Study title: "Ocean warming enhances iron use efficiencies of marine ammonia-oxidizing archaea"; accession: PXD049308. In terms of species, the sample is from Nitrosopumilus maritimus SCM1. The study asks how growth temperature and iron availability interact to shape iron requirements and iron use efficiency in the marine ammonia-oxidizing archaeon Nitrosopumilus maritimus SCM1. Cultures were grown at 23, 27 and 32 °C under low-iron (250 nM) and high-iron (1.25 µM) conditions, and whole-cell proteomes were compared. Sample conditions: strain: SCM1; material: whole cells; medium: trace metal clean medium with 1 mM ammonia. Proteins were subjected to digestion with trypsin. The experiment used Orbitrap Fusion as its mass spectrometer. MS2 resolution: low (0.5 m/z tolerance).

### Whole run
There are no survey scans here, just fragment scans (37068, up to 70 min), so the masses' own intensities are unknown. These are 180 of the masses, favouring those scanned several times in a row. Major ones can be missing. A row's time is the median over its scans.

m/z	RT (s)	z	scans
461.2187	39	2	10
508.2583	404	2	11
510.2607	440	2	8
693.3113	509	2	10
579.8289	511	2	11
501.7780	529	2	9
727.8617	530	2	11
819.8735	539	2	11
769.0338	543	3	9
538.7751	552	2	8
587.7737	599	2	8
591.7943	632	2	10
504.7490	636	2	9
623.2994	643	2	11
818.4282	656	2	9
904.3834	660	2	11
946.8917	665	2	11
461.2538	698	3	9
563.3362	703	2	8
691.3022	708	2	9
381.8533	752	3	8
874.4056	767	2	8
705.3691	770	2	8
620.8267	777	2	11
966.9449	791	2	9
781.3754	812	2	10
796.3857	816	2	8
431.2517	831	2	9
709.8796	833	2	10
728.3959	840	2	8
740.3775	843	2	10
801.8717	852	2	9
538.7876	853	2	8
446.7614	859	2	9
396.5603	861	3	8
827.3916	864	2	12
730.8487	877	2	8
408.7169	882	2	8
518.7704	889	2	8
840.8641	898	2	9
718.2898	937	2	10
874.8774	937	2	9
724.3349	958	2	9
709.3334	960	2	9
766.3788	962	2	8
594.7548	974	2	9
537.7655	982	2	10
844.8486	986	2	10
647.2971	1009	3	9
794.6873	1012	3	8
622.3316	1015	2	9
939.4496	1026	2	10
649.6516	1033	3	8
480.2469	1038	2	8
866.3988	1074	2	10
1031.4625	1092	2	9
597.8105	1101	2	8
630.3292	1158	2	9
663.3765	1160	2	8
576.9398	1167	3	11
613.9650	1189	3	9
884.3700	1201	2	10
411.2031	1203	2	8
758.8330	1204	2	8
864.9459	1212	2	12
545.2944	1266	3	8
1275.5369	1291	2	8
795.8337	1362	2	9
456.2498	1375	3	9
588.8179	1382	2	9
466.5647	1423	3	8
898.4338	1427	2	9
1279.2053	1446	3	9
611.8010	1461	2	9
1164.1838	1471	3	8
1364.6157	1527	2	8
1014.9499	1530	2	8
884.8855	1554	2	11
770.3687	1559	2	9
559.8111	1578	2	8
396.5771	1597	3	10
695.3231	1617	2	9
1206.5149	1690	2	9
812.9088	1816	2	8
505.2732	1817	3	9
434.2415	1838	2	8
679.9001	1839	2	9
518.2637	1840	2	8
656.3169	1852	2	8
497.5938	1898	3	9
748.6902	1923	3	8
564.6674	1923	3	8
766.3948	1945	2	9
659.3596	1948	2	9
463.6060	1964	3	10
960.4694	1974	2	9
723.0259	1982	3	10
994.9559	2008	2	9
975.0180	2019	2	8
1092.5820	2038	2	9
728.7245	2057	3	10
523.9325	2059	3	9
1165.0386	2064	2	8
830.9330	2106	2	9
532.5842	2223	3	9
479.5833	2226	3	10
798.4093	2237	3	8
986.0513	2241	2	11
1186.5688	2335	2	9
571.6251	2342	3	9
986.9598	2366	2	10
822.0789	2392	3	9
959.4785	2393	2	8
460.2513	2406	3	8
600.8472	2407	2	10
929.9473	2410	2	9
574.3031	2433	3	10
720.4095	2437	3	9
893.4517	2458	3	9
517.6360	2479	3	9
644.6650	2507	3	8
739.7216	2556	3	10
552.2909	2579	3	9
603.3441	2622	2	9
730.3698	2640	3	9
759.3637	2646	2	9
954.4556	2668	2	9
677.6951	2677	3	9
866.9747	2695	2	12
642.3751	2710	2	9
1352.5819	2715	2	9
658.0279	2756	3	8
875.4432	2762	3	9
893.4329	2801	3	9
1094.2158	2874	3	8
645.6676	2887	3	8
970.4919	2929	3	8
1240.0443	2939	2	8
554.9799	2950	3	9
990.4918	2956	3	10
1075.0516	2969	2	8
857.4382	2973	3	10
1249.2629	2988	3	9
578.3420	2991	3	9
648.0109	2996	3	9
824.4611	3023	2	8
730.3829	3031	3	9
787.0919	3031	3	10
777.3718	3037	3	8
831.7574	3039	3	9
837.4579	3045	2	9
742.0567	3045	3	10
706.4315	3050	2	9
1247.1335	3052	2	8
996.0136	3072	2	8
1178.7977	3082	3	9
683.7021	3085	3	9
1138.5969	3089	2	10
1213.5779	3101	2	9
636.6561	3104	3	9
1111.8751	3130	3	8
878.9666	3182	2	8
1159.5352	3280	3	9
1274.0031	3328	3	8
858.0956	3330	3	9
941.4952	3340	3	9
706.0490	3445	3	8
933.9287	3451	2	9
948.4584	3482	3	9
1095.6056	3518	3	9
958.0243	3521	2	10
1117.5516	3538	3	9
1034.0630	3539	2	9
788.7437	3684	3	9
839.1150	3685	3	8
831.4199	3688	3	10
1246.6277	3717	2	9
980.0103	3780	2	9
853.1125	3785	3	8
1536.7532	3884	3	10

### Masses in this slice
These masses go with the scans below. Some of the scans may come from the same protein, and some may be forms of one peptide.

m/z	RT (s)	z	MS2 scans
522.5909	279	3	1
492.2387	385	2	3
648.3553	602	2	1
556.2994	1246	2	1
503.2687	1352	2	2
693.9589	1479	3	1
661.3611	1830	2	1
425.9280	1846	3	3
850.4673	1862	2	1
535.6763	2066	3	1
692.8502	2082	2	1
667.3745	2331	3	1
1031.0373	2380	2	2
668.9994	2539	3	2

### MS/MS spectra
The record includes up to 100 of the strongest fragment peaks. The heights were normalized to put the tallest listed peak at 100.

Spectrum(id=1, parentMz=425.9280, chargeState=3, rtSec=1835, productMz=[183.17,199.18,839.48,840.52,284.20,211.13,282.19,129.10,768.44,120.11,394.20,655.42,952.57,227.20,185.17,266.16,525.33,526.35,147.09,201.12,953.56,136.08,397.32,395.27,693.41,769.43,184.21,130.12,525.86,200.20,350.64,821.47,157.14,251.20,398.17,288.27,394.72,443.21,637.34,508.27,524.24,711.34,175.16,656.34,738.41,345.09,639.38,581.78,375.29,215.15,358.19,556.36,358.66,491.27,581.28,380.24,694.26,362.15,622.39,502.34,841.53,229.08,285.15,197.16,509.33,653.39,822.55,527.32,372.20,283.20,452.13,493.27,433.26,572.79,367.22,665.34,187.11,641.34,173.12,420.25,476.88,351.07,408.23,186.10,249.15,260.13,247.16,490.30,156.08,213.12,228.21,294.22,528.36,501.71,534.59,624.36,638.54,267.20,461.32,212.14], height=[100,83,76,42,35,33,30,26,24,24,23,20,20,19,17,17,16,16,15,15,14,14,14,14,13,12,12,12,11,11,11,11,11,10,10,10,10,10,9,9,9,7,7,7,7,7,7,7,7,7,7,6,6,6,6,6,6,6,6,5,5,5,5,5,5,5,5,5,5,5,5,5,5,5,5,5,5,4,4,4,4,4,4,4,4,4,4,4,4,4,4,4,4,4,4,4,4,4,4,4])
Suggested sequence: ILPIALEELHK
Match confidence: 99%
Identified fragments: 147.09 y1; 284.20 y2; 397.32 y3; 526.35 y4; 655.42 y5; 768.44 y6; 839.48 y7; 952.57 y8; 476.88 y8 2+; 525.33 y9 2+; 350.64 y9 3+; 227.20 b2; 129.10 y1-H2O; 266.16 y2-H2O; 380.24 y3-NH3; 637.34 y5-H2O; 821.47 y7-H2O; 199.18 a2; 508.27 y4-H2O or b5; 527.32 y4 isotope; 656.34 y5 isotope; 769.43 y6 isotope; 822.55 y7-H2O isotope; 840.52 y7 isotope; 953.56 y8 isotope

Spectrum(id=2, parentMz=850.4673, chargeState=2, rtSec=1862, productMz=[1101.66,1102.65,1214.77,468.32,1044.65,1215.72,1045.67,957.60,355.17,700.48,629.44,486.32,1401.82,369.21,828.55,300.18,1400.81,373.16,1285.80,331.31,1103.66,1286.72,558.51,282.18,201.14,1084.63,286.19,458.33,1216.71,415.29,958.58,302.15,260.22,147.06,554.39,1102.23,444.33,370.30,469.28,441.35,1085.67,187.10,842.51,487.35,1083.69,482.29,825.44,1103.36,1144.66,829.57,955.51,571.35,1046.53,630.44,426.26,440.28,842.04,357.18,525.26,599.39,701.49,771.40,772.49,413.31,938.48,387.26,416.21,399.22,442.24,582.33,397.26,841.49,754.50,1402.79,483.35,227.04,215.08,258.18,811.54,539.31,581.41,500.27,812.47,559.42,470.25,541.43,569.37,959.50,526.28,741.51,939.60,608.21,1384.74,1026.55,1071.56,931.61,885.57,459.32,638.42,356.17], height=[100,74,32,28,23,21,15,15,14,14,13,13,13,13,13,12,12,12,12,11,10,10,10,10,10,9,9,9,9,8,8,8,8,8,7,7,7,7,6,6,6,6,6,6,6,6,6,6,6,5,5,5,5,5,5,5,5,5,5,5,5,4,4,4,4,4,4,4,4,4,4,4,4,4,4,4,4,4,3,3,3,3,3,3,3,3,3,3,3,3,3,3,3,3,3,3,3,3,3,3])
Suggested sequence: LSVDALGSEQAANLAIK
Match confidence: 99%
Identified fragments: 260.22 y2; 331.31 y3; 444.33 y4; 558.51 y5; 629.44 y6; 700.48 y7; 828.55 y8; 957.60 y9; 1044.65 y10; 1101.66 y11; 1214.77 y12; 1285.80 y13; 1400.81 y14; 201.14 b2; 300.18 b3; 415.29 b4; 486.32 b5; 599.39 b6; 1071.56 b11; 541.43 y5-NH3; 811.54 y8-NH3; 1026.55 y10-H2O; 1083.69 y11-H2O; 1084.63 y11-NH3; 282.18 b3-H2O; 397.26 b4-H2O; 468.32 b5-H2O; 581.41 b6-H2O; 638.42 b7-H2O; 387.26 a4; 458.33 a5; 571.35 a6; 469.28 b5-H2O isotope; 559.42 y5 isotope; 630.44 y6 isotope; 701.49 y7 isotope; 829.57 y8 isotope; 958.58 y9 isotope; 1045.67 y10 isotope; 1085.67 y11-NH3 isotope; 1215.72 y12 isotope; 1286.72 y13 isotope; 1401.82 y14 isotope

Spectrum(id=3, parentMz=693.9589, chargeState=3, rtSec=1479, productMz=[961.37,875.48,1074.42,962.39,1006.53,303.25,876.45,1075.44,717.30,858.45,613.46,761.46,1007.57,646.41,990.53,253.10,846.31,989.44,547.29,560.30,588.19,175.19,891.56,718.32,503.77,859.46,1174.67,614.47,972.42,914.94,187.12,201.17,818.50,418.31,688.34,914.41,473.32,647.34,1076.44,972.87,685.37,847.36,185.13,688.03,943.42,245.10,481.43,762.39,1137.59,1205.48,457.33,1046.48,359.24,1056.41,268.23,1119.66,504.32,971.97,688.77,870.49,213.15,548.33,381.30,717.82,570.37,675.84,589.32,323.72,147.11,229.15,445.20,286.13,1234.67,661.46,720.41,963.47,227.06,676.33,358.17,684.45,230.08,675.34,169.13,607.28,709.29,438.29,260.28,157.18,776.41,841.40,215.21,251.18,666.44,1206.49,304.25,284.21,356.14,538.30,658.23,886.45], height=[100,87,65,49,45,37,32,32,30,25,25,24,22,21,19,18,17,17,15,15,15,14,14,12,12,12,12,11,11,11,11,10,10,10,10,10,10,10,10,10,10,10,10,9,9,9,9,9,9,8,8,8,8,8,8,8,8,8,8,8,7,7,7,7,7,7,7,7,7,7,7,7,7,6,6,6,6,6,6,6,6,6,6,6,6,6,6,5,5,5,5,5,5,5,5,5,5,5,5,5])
Suggested sequence: HDGYDEEDLMNDVEDKR
Match confidence: 99%
Identified fragments: 175.19 y1; 303.25 y2; 418.31 y3; 547.29 y4; 646.41 y5; 323.72 y5 2+; 761.46 y6; 381.30 y6 2+; 875.48 y7; 438.29 y7 2+; 1006.53 y8; 503.77 y8 2+; 1119.66 y9; 1234.67 y10; 914.41 y15 2+; 971.97 y16 2+; 253.10 b2; 473.32 b4; 588.19 b5; 717.30 b6; 359.24 b6 2+; 846.31 b7; 961.37 b8; 481.43 b8 2+; 1074.42 b9; 1205.48 b10; 717.82 b12 2+; 157.18 y1-H2O; 858.45 y7-NH3; 989.44 y8-NH3; 1056.41 b9-H2O; 445.20 a4; 560.30 y9 2+ or a5; 688.34 p-H2O 3+; 548.33 y4 isotope; 589.32 b5 isotope; 647.34 y5 isotope; 762.39 y6 isotope; 847.36 b7 isotope; 859.46 y7-NH3 isotope; 876.45 y7 isotope; 962.39 b8 isotope; 1007.57 y8 isotope; 1075.44 b9 isotope; 1206.49 b10 isotope

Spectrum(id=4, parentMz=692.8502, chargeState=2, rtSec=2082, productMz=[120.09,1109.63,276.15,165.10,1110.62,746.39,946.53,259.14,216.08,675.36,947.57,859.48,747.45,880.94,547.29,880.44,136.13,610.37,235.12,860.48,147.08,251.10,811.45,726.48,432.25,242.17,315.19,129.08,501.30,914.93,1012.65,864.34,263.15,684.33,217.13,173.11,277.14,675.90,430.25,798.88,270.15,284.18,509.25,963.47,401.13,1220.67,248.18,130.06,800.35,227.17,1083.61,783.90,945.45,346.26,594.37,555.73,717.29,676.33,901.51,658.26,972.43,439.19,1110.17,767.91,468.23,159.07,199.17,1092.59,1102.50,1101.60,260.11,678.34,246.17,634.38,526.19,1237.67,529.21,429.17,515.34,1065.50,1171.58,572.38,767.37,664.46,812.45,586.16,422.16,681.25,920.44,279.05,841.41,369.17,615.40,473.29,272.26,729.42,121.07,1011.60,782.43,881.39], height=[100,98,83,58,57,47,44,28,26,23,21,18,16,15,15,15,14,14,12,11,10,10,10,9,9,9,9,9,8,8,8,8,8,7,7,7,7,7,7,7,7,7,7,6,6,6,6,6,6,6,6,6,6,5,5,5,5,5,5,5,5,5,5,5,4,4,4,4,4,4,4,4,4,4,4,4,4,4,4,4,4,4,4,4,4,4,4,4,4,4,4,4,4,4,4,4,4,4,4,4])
Suggested sequence: FQYSIAQDWVK
Match confidence: 99%
Identified fragments: 147.08 y1; 246.17 y2; 432.25 y3; 547.29 y4; 675.36 y5; 746.39 y6; 859.48 y7; 430.25 y7 2+; 946.53 y8; 1109.63 y9; 1237.67 y10; 276.15 b2; 439.19 b3; 526.19 b4; 129.08 y1-H2O; 729.42 y6-NH3; 841.41 y7-H2O; 1092.59 y9-NH3; 610.37 y10-H2O 2+; 259.14 b2-NH3; 422.16 b3-NH3; 509.25 b4-NH3; 248.18 a2; 136.13 imm. Y; 159.07 imm. W; 747.45 y6 isotope; 860.48 y7 isotope; 947.57 y8 isotope

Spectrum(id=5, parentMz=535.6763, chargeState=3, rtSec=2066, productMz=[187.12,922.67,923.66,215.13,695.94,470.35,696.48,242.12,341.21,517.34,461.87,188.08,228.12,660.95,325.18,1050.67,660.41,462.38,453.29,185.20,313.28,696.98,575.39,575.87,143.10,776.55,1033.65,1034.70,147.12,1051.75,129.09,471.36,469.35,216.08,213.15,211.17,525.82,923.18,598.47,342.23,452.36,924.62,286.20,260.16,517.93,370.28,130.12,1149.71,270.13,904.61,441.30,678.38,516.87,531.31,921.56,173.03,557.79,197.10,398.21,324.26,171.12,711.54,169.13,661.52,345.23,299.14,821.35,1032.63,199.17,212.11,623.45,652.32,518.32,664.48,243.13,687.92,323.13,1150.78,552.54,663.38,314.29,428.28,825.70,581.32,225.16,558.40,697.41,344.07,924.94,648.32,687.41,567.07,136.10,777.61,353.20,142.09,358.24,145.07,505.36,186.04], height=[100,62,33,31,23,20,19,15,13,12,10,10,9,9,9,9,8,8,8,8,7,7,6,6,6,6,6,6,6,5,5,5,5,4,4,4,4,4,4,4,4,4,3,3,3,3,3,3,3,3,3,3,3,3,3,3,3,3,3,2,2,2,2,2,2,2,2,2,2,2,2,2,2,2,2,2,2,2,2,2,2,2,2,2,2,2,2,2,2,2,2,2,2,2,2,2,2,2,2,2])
Suggested sequence: TLAGIVQPNLKPLLK
Match confidence: 99%
Identified fragments: 147.12 y1; 260.16 y2; 470.35 y4; 598.47 y5; 711.54 y6; 922.67 y8; 461.87 y8 2+; 1050.67 y9; 525.82 y9 2+; 1149.71 y10; 575.39 y10 2+; 660.41 y12 2+; 695.94 y13 2+; 215.13 b2; 286.20 b3; 242.12 y2-H2O; 452.36 y4-H2O; 197.10 b2-H2O; 325.18 b4-H2O; 187.12 a2; 471.36 y4 isotope; 1051.75 y9 isotope; 1150.78 y10 isotope

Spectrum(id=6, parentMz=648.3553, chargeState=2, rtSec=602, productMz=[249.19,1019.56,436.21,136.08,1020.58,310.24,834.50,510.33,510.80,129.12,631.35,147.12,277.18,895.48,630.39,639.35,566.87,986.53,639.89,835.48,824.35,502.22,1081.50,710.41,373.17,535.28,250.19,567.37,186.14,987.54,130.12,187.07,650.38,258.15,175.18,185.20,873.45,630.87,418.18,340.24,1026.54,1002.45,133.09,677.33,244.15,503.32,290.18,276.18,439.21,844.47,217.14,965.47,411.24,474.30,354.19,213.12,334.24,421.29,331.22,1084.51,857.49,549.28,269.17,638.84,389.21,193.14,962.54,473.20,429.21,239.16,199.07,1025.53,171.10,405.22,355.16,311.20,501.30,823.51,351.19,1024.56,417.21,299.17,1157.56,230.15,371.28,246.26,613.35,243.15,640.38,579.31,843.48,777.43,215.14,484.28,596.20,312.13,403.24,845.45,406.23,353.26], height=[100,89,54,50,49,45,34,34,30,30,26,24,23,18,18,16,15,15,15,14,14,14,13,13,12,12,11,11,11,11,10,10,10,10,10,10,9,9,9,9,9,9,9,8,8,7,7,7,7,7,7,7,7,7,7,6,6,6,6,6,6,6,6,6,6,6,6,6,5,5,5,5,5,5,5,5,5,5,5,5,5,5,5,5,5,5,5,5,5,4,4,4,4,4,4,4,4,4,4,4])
Suggested sequence: YIGQGKPIEYK
Match confidence: 99%
Identified fragments: 147.12 y1; 310.24 y2; 439.21 y3; 777.43 y6; 389.21 y6 2+; 834.50 y7; 962.54 y8; 1019.56 y9; 510.33 y9 2+; 566.87 y10 2+; 277.18 b2; 334.24 b3; 857.49 b8; 986.53 b9; 129.12 y1-H2O; 421.29 y3-H2O; 535.28 y4-NH3; 631.35 y5-H2O; 501.30 b5-H2O; 502.22 b5-NH3; 630.39 b6-NH3; 249.19 a2; 639.35 p-H2O 2+; 835.48 y7 isotope; 987.54 b9 isotope; 1020.58 y9 isotope

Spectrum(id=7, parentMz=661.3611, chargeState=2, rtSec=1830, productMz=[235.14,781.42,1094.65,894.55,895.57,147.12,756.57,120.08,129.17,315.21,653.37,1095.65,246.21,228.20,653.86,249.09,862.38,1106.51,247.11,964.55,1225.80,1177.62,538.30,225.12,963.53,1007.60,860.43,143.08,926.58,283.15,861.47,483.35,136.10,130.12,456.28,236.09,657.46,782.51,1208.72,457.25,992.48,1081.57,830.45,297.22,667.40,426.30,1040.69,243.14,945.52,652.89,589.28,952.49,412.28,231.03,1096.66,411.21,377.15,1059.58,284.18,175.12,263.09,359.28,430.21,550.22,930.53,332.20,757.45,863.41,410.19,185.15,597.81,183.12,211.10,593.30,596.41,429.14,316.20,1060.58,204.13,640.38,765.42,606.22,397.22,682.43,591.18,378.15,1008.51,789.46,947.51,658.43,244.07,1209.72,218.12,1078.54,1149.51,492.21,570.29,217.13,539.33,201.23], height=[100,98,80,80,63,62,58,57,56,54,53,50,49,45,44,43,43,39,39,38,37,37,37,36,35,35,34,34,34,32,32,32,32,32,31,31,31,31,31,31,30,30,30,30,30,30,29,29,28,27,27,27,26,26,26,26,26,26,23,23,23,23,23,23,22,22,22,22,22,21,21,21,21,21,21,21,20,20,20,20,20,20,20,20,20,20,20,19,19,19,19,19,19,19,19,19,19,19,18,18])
Suggested sequence: INSLLNEYSIR
Match confidence: 99%
Identified fragments: 175.12 y1; 538.30 y4; 667.40 y5; 781.42 y6; 894.55 y7; 1007.60 y8; 1094.65 y9; 1208.72 y10; 228.20 b2; 315.21 b3; 947.51 b8; 211.10 b2-NH3; 297.22 b3-H2O; 410.19 b4-H2O; 411.21 b4-NH3; 930.53 b8-NH3; 136.10 imm. Y; 782.51 y6 isotope; 1008.51 y8 isotope; 1095.65 y9 isotope; 1209.72 y10 isotope

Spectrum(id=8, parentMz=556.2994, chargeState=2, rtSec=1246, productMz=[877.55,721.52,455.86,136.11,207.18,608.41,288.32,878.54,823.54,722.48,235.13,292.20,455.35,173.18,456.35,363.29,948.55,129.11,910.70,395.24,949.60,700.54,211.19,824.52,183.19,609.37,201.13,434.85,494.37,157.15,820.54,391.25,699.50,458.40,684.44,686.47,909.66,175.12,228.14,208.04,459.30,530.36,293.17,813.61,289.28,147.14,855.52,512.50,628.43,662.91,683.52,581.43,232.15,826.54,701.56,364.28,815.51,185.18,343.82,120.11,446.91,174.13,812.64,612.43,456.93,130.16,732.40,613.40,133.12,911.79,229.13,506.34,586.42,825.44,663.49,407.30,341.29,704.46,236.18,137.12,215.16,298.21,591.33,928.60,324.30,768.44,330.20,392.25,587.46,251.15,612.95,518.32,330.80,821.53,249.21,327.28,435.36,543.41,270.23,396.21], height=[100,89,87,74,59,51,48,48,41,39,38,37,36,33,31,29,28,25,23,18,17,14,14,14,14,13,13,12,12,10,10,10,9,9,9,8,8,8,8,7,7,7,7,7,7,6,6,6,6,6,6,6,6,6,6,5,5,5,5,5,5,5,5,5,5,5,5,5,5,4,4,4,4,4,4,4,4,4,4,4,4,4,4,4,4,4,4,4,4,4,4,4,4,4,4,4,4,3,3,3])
Suggested sequence: YAGVINVYGR
Match confidence: 99%
Identified fragments: 175.12 y1; 232.15 y2; 395.24 y3; 494.37 y4; 608.41 y5; 721.52 y6; 820.54 y7; 877.55 y8; 948.55 y9; 235.13 b2; 292.20 b3; 391.25 b4; 157.15 y1-H2O; 215.16 y2-NH3; 591.33 y5-NH3; 704.46 y6-NH3; 699.50 b7-H2O; 207.18 a2; 363.29 a4; 396.21 y3 isotope; 609.37 y5 isotope; 722.48 y6 isotope; 821.53 y7 isotope; 878.54 y8 isotope; 949.60 y9 isotope

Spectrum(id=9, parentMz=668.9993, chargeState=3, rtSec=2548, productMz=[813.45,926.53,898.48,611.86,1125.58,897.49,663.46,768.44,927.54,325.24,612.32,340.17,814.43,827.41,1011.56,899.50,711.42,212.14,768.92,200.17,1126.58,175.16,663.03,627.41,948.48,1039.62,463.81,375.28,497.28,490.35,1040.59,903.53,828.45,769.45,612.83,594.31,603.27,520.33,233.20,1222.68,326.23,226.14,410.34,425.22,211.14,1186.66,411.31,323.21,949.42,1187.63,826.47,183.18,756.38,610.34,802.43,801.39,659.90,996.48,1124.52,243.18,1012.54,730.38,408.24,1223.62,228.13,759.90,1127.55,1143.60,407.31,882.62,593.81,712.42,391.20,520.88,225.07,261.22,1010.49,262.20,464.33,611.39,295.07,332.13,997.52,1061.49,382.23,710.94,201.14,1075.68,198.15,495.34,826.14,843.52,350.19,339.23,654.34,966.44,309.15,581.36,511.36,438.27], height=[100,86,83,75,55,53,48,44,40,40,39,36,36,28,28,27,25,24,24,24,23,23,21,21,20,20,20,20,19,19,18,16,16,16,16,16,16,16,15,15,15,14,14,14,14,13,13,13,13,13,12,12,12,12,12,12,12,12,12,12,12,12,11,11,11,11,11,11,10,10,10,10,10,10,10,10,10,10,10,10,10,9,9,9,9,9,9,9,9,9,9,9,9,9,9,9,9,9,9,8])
Suggested sequence: QNNIDSFFILGEHDISR
Match confidence: 99%
Identified fragments: 175.16 y1; 375.28 y3; 490.35 y4; 627.41 y5; 756.38 y6; 813.45 y7; 926.53 y8; 463.81 y8 2+; 1039.62 y9; 520.33 y9 2+; 1186.66 y10; 593.81 y10 2+; 710.94 y12 2+; 768.44 y13 2+; 243.18 b2; 966.44 b8; 226.14 b2-NH3; 339.23 b3-H2O; 340.17 b3-NH3; 654.34 b6-H2O; 801.39 b7-H2O; 802.43 b7-NH3; 663.46 p-H2O 3+; 814.43 y7 isotope; 927.54 y8 isotope; 1187.63 y10 isotope

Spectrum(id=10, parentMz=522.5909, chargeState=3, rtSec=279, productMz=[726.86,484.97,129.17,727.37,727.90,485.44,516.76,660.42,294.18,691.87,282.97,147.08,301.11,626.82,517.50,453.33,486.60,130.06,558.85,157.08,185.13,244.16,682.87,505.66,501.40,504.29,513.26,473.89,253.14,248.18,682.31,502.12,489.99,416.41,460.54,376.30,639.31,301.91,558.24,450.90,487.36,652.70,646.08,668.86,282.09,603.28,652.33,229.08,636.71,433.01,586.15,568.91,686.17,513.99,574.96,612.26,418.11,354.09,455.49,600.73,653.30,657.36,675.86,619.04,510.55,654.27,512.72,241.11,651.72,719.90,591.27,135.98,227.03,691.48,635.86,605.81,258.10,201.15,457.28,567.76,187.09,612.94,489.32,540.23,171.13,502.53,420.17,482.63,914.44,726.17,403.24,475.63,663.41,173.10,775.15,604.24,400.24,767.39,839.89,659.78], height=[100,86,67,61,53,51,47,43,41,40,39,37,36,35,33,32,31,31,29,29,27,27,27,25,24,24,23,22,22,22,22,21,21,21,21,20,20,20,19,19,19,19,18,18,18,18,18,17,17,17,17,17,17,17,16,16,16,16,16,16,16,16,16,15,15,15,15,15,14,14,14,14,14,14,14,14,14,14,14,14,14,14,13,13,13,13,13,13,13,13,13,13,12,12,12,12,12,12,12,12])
Suggested sequence: EQFSRDAETINQK
Match confidence: 45%
Identified fragments: 147.08 y1; 603.28 y5; 258.10 b2; 129.17 y1-H2O; 516.76 p-H2O 3+

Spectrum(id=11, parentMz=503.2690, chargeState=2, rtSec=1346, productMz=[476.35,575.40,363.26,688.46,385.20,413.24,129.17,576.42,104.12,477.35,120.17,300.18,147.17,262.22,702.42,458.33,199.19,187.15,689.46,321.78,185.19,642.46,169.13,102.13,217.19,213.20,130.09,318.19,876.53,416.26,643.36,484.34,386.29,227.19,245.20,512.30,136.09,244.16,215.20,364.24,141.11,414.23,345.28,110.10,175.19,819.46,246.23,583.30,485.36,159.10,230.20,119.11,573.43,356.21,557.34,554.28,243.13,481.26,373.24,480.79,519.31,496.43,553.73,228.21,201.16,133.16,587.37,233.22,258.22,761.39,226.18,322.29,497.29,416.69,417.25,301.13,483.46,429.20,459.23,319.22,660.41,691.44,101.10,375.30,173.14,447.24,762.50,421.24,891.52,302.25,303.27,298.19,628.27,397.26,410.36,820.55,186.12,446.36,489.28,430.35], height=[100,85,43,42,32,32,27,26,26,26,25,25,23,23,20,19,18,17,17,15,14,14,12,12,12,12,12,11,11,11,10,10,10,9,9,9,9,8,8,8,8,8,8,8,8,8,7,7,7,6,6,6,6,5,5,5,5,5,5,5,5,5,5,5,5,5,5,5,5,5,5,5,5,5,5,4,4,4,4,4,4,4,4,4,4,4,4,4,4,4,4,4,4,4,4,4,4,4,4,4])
Suggested sequence: EGMLVLTDK
Match confidence: 99%
Identified fragments: 147.17 y1; 262.22 y2; 363.26 y3; 476.35 y4; 575.40 y5; 688.46 y6; 819.46 y7; 876.53 y8; 187.15 b2; 318.19 b3; 129.17 y1-H2O; 244.16 y2-H2O; 245.20 y2-NH3; 458.33 y4-H2O; 557.34 y5-H2O; 169.13 b2-H2O; 300.18 b3-H2O; 413.24 b4-H2O; 512.30 b5-H2O; 102.13 a1; 159.10 a2; 104.12 imm. M; 364.24 y3 isotope; 414.23 b4-H2O isotope; 477.35 y4 isotope; 576.42 y5 isotope; 689.46 y6 isotope; 820.55 y7 isotope

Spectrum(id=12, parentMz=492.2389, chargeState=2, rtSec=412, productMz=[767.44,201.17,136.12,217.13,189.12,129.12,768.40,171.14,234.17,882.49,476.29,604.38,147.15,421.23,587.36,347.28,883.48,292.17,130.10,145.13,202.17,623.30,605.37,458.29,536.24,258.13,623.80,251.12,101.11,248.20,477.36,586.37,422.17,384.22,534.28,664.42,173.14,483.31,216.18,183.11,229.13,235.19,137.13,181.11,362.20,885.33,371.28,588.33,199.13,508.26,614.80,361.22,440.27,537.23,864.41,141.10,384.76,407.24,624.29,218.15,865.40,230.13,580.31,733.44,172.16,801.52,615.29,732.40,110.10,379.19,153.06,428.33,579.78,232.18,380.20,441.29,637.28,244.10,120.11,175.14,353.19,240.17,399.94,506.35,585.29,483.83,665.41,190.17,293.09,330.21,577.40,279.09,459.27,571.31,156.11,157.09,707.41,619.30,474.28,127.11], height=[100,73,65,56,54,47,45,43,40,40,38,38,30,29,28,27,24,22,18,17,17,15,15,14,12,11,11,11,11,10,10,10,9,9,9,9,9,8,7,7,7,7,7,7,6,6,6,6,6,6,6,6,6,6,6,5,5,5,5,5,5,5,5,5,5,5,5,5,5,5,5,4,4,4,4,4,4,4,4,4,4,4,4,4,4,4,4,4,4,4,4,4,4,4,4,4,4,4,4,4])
Suggested sequence: TDYQEISK
Match confidence: 99%
Identified fragments: 147.15 y1; 234.17 y2; 347.28 y3; 476.29 y4; 604.38 y5; 767.44 y6; 384.22 y6 2+; 882.49 y7; 217.13 b2; 380.20 b3; 508.26 b4; 637.28 b5; 129.12 y1-H2O; 216.18 y2-H2O; 330.21 y3-NH3; 458.29 y4-H2O; 586.37 y5-H2O; 587.36 y5-NH3; 864.41 y7-H2O; 199.13 b2-H2O; 362.20 b3-H2O; 619.30 b5-H2O; 732.40 b6-H2O; 733.44 b6-NH3; 189.12 a2; 483.31 p-H2O 2+; 136.12 imm. Y; 477.36 y4 isotope; 588.33 y5-NH3 isotope; 605.37 y5 isotope; 768.40 y6 isotope; 883.48 y7 isotope

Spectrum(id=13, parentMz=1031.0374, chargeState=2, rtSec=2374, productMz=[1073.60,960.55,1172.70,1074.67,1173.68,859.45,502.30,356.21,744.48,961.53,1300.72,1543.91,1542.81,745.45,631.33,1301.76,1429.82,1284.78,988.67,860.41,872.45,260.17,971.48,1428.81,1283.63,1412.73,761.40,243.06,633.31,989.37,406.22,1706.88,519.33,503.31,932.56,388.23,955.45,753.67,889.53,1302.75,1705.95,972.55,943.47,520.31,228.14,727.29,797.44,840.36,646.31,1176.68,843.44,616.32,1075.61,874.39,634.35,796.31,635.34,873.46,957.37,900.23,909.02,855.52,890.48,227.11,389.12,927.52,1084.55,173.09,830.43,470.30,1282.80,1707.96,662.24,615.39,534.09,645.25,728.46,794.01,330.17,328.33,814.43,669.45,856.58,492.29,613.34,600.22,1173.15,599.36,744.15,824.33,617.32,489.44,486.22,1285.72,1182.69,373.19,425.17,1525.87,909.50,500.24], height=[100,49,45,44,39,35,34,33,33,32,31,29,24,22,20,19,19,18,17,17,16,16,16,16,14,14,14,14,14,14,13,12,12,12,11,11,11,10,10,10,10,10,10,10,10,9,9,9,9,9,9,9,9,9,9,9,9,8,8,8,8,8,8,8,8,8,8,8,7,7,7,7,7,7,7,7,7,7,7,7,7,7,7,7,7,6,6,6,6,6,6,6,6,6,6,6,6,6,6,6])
Suggested sequence: INQYNQQVLTDLENQIK
Match confidence: 99%
Identified fragments: 260.17 y2; 388.23 y3; 502.30 y4; 631.33 y5; 744.48 y6; 859.45 y7; 960.55 y8; 1073.60 y9; 1172.70 y10; 1300.72 y11; 1428.81 y12; 1542.81 y13; 1705.95 y14; 228.14 b2; 356.21 b3; 519.33 b4; 633.31 b5; 761.40 b6; 889.53 b7; 613.34 y5-H2O; 943.47 y8-NH3; 1282.80 y11-H2O; 1525.87 y13-NH3; 615.39 b5-H2O; 616.32 b5-NH3; 872.45 b7-NH3; 971.48 b8-NH3; 1084.55 b9-NH3; 1412.73 b12-H2O; 328.33 a3; 503.31 y4 isotope; 860.41 y7 isotope; 873.46 b7-NH3 isotope; 961.53 y8 isotope; 972.55 b8-NH3 isotope; 1074.67 y9 isotope; 1301.76 y11 isotope; 1543.91 y13 isotope; 1706.88 y14 isotope

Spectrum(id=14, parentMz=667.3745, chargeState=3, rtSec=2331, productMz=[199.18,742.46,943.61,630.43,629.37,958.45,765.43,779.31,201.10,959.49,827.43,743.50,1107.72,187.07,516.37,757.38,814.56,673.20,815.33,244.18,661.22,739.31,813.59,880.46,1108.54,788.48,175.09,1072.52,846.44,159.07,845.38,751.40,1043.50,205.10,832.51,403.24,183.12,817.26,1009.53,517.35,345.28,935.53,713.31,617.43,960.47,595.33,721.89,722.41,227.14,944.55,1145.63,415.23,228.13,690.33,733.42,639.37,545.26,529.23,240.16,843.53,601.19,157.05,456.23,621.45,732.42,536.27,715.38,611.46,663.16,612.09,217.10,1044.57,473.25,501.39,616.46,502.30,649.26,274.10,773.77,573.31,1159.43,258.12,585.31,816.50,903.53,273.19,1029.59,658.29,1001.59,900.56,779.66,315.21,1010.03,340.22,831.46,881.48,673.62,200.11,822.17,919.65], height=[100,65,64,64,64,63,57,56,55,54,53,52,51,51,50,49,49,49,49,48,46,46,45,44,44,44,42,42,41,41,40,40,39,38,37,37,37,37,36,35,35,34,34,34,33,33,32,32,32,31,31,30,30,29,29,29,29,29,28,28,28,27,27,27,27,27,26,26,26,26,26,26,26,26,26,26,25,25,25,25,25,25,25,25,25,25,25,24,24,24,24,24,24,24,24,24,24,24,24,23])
Suggested sequence: YAINAIDVPVISESVGKPK
Match confidence: 90%
Identified fragments: 244.18 y2; 831.46 y8; 473.25 y9 2+; 1043.50 y10; 827.43 y16 2+; 529.23 b10 2+; 585.31 b11 2+; 217.10 b2-H2O; 733.42 a7; 1044.57 y10 isotope

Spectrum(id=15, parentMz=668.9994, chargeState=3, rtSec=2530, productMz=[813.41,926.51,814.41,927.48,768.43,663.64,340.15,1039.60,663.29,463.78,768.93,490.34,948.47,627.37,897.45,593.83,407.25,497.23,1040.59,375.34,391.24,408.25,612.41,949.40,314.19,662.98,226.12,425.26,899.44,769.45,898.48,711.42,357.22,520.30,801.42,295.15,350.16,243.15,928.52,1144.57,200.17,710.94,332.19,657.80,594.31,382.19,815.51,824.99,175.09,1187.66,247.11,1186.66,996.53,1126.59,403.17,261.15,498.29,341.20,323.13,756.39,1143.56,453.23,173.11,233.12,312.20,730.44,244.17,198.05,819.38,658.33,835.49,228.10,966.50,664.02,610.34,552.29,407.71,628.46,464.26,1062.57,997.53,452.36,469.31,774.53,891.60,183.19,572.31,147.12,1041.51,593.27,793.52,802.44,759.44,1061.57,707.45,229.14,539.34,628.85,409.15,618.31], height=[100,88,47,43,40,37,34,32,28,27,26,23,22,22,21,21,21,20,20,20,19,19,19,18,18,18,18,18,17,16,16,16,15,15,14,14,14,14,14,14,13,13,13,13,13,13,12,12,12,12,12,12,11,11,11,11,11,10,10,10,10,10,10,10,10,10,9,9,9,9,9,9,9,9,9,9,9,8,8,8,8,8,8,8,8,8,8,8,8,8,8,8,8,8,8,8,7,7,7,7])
The same precursor as scan 9 and at about the same time. Recurring here: scan 9's y8, y8 2+, y9, y9 2+, y10, y10 2+, y12 2+ and y13 2+.
Suggested sequence: QNNIDSFFILGEHDISR
Match confidence: 99%
Identified fragments: 175.09 y1; 375.34 y3; 490.34 y4; 627.37 y5; 756.39 y6; 813.41 y7; 407.25 y7 2+; 926.51 y8; 463.78 y8 2+; 1039.60 y9; 520.30 y9 2+; 1186.66 y10; 593.83 y10 2+; 710.94 y12 2+; 768.43 y13 2+; 824.99 y14 2+; 243.15 b2; 357.22 b3; 819.38 b7; 966.50 b8; 610.34 y5-NH3; 759.44 y13-H2O 2+; 226.12 b2-NH3; 340.15 b3-NH3; 453.23 b4-NH3; 801.42 b7-H2O; 948.47 b8-H2O; 1061.57 b9-H2O; 663.29 p-H2O 3+; 628.46 y5 isotope; 814.41 y7 isotope; 927.48 y8 isotope; 1040.59 y9 isotope

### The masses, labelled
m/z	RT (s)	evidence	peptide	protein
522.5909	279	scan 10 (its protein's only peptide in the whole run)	EQFSRDAETINQK (only a guess)	Uncharacterized protein (A9A1B2), if the peptide is right (rests on one peptide)
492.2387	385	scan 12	TDYQEISK	mre11
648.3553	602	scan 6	YIGQGKPIEYK	mre11
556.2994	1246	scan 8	YAGVINVYGR	Roadblock/LAMTOR2 domain-containing protein (A9A1B3)
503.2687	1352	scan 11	EGMLVLTDK	PH domain-containing protein (A9A4Z7)
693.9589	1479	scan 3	HDGYDEEDLMNDVEDKR	PH domain-containing protein (A9A4Z7)
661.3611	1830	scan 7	INSLLNEYSIR	DEAD/DEAH box helicase domain protein (A9A2H7)
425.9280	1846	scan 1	ILPIALEELHK	DEAD/DEAH box helicase domain protein (A9A2H7)
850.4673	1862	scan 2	LSVDALGSEQAANLAIK	mre11
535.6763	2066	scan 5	TLAGIVQPNLKPLLK	Roadblock/LAMTOR2 domain-containing protein (A9A1B3)
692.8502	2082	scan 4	FQYSIAQDWVK	PH domain-containing protein (A9A4Z7)
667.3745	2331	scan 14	YAINAIDVPVISESVGKPK	Uncharacterized protein (A9A166)
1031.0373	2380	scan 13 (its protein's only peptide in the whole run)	INQYNQQVLTDLENQIK	Uncharacterized protein (A9A2T0) (rests on one peptide)
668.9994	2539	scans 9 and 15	QNNIDSFFILGEHDISR	mre11

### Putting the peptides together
- Scans 1 and 7: 2 peptides of DEAD/DEAH box helicase domain protein (Nmar_1320, A9A2H7). These scans cover residues 524-534 and 553-563 of its 815 residues.
- Scans 2, 6, 9, 12 and 15: 4 peptides of DNA double-strand break repair protein Mre11 (mre11, A9A1G1). These scans cover residues 73-89, 107-117, 251-258 and 333-349 of its 380 residues.
- Scans 3, 4 and 11: 3 peptides of PH domain-containing protein (Nmar_0006, A9A4Z7). These scans cover residues 28-36, 72-88 and 124-134 of its 163 residues.
- Scans 5 and 8: 2 peptides of Roadblock/LAMTOR2 domain-containing protein (Nmar_0852, A9A1B3). These scans cover residues 32-56 of its 128 residues.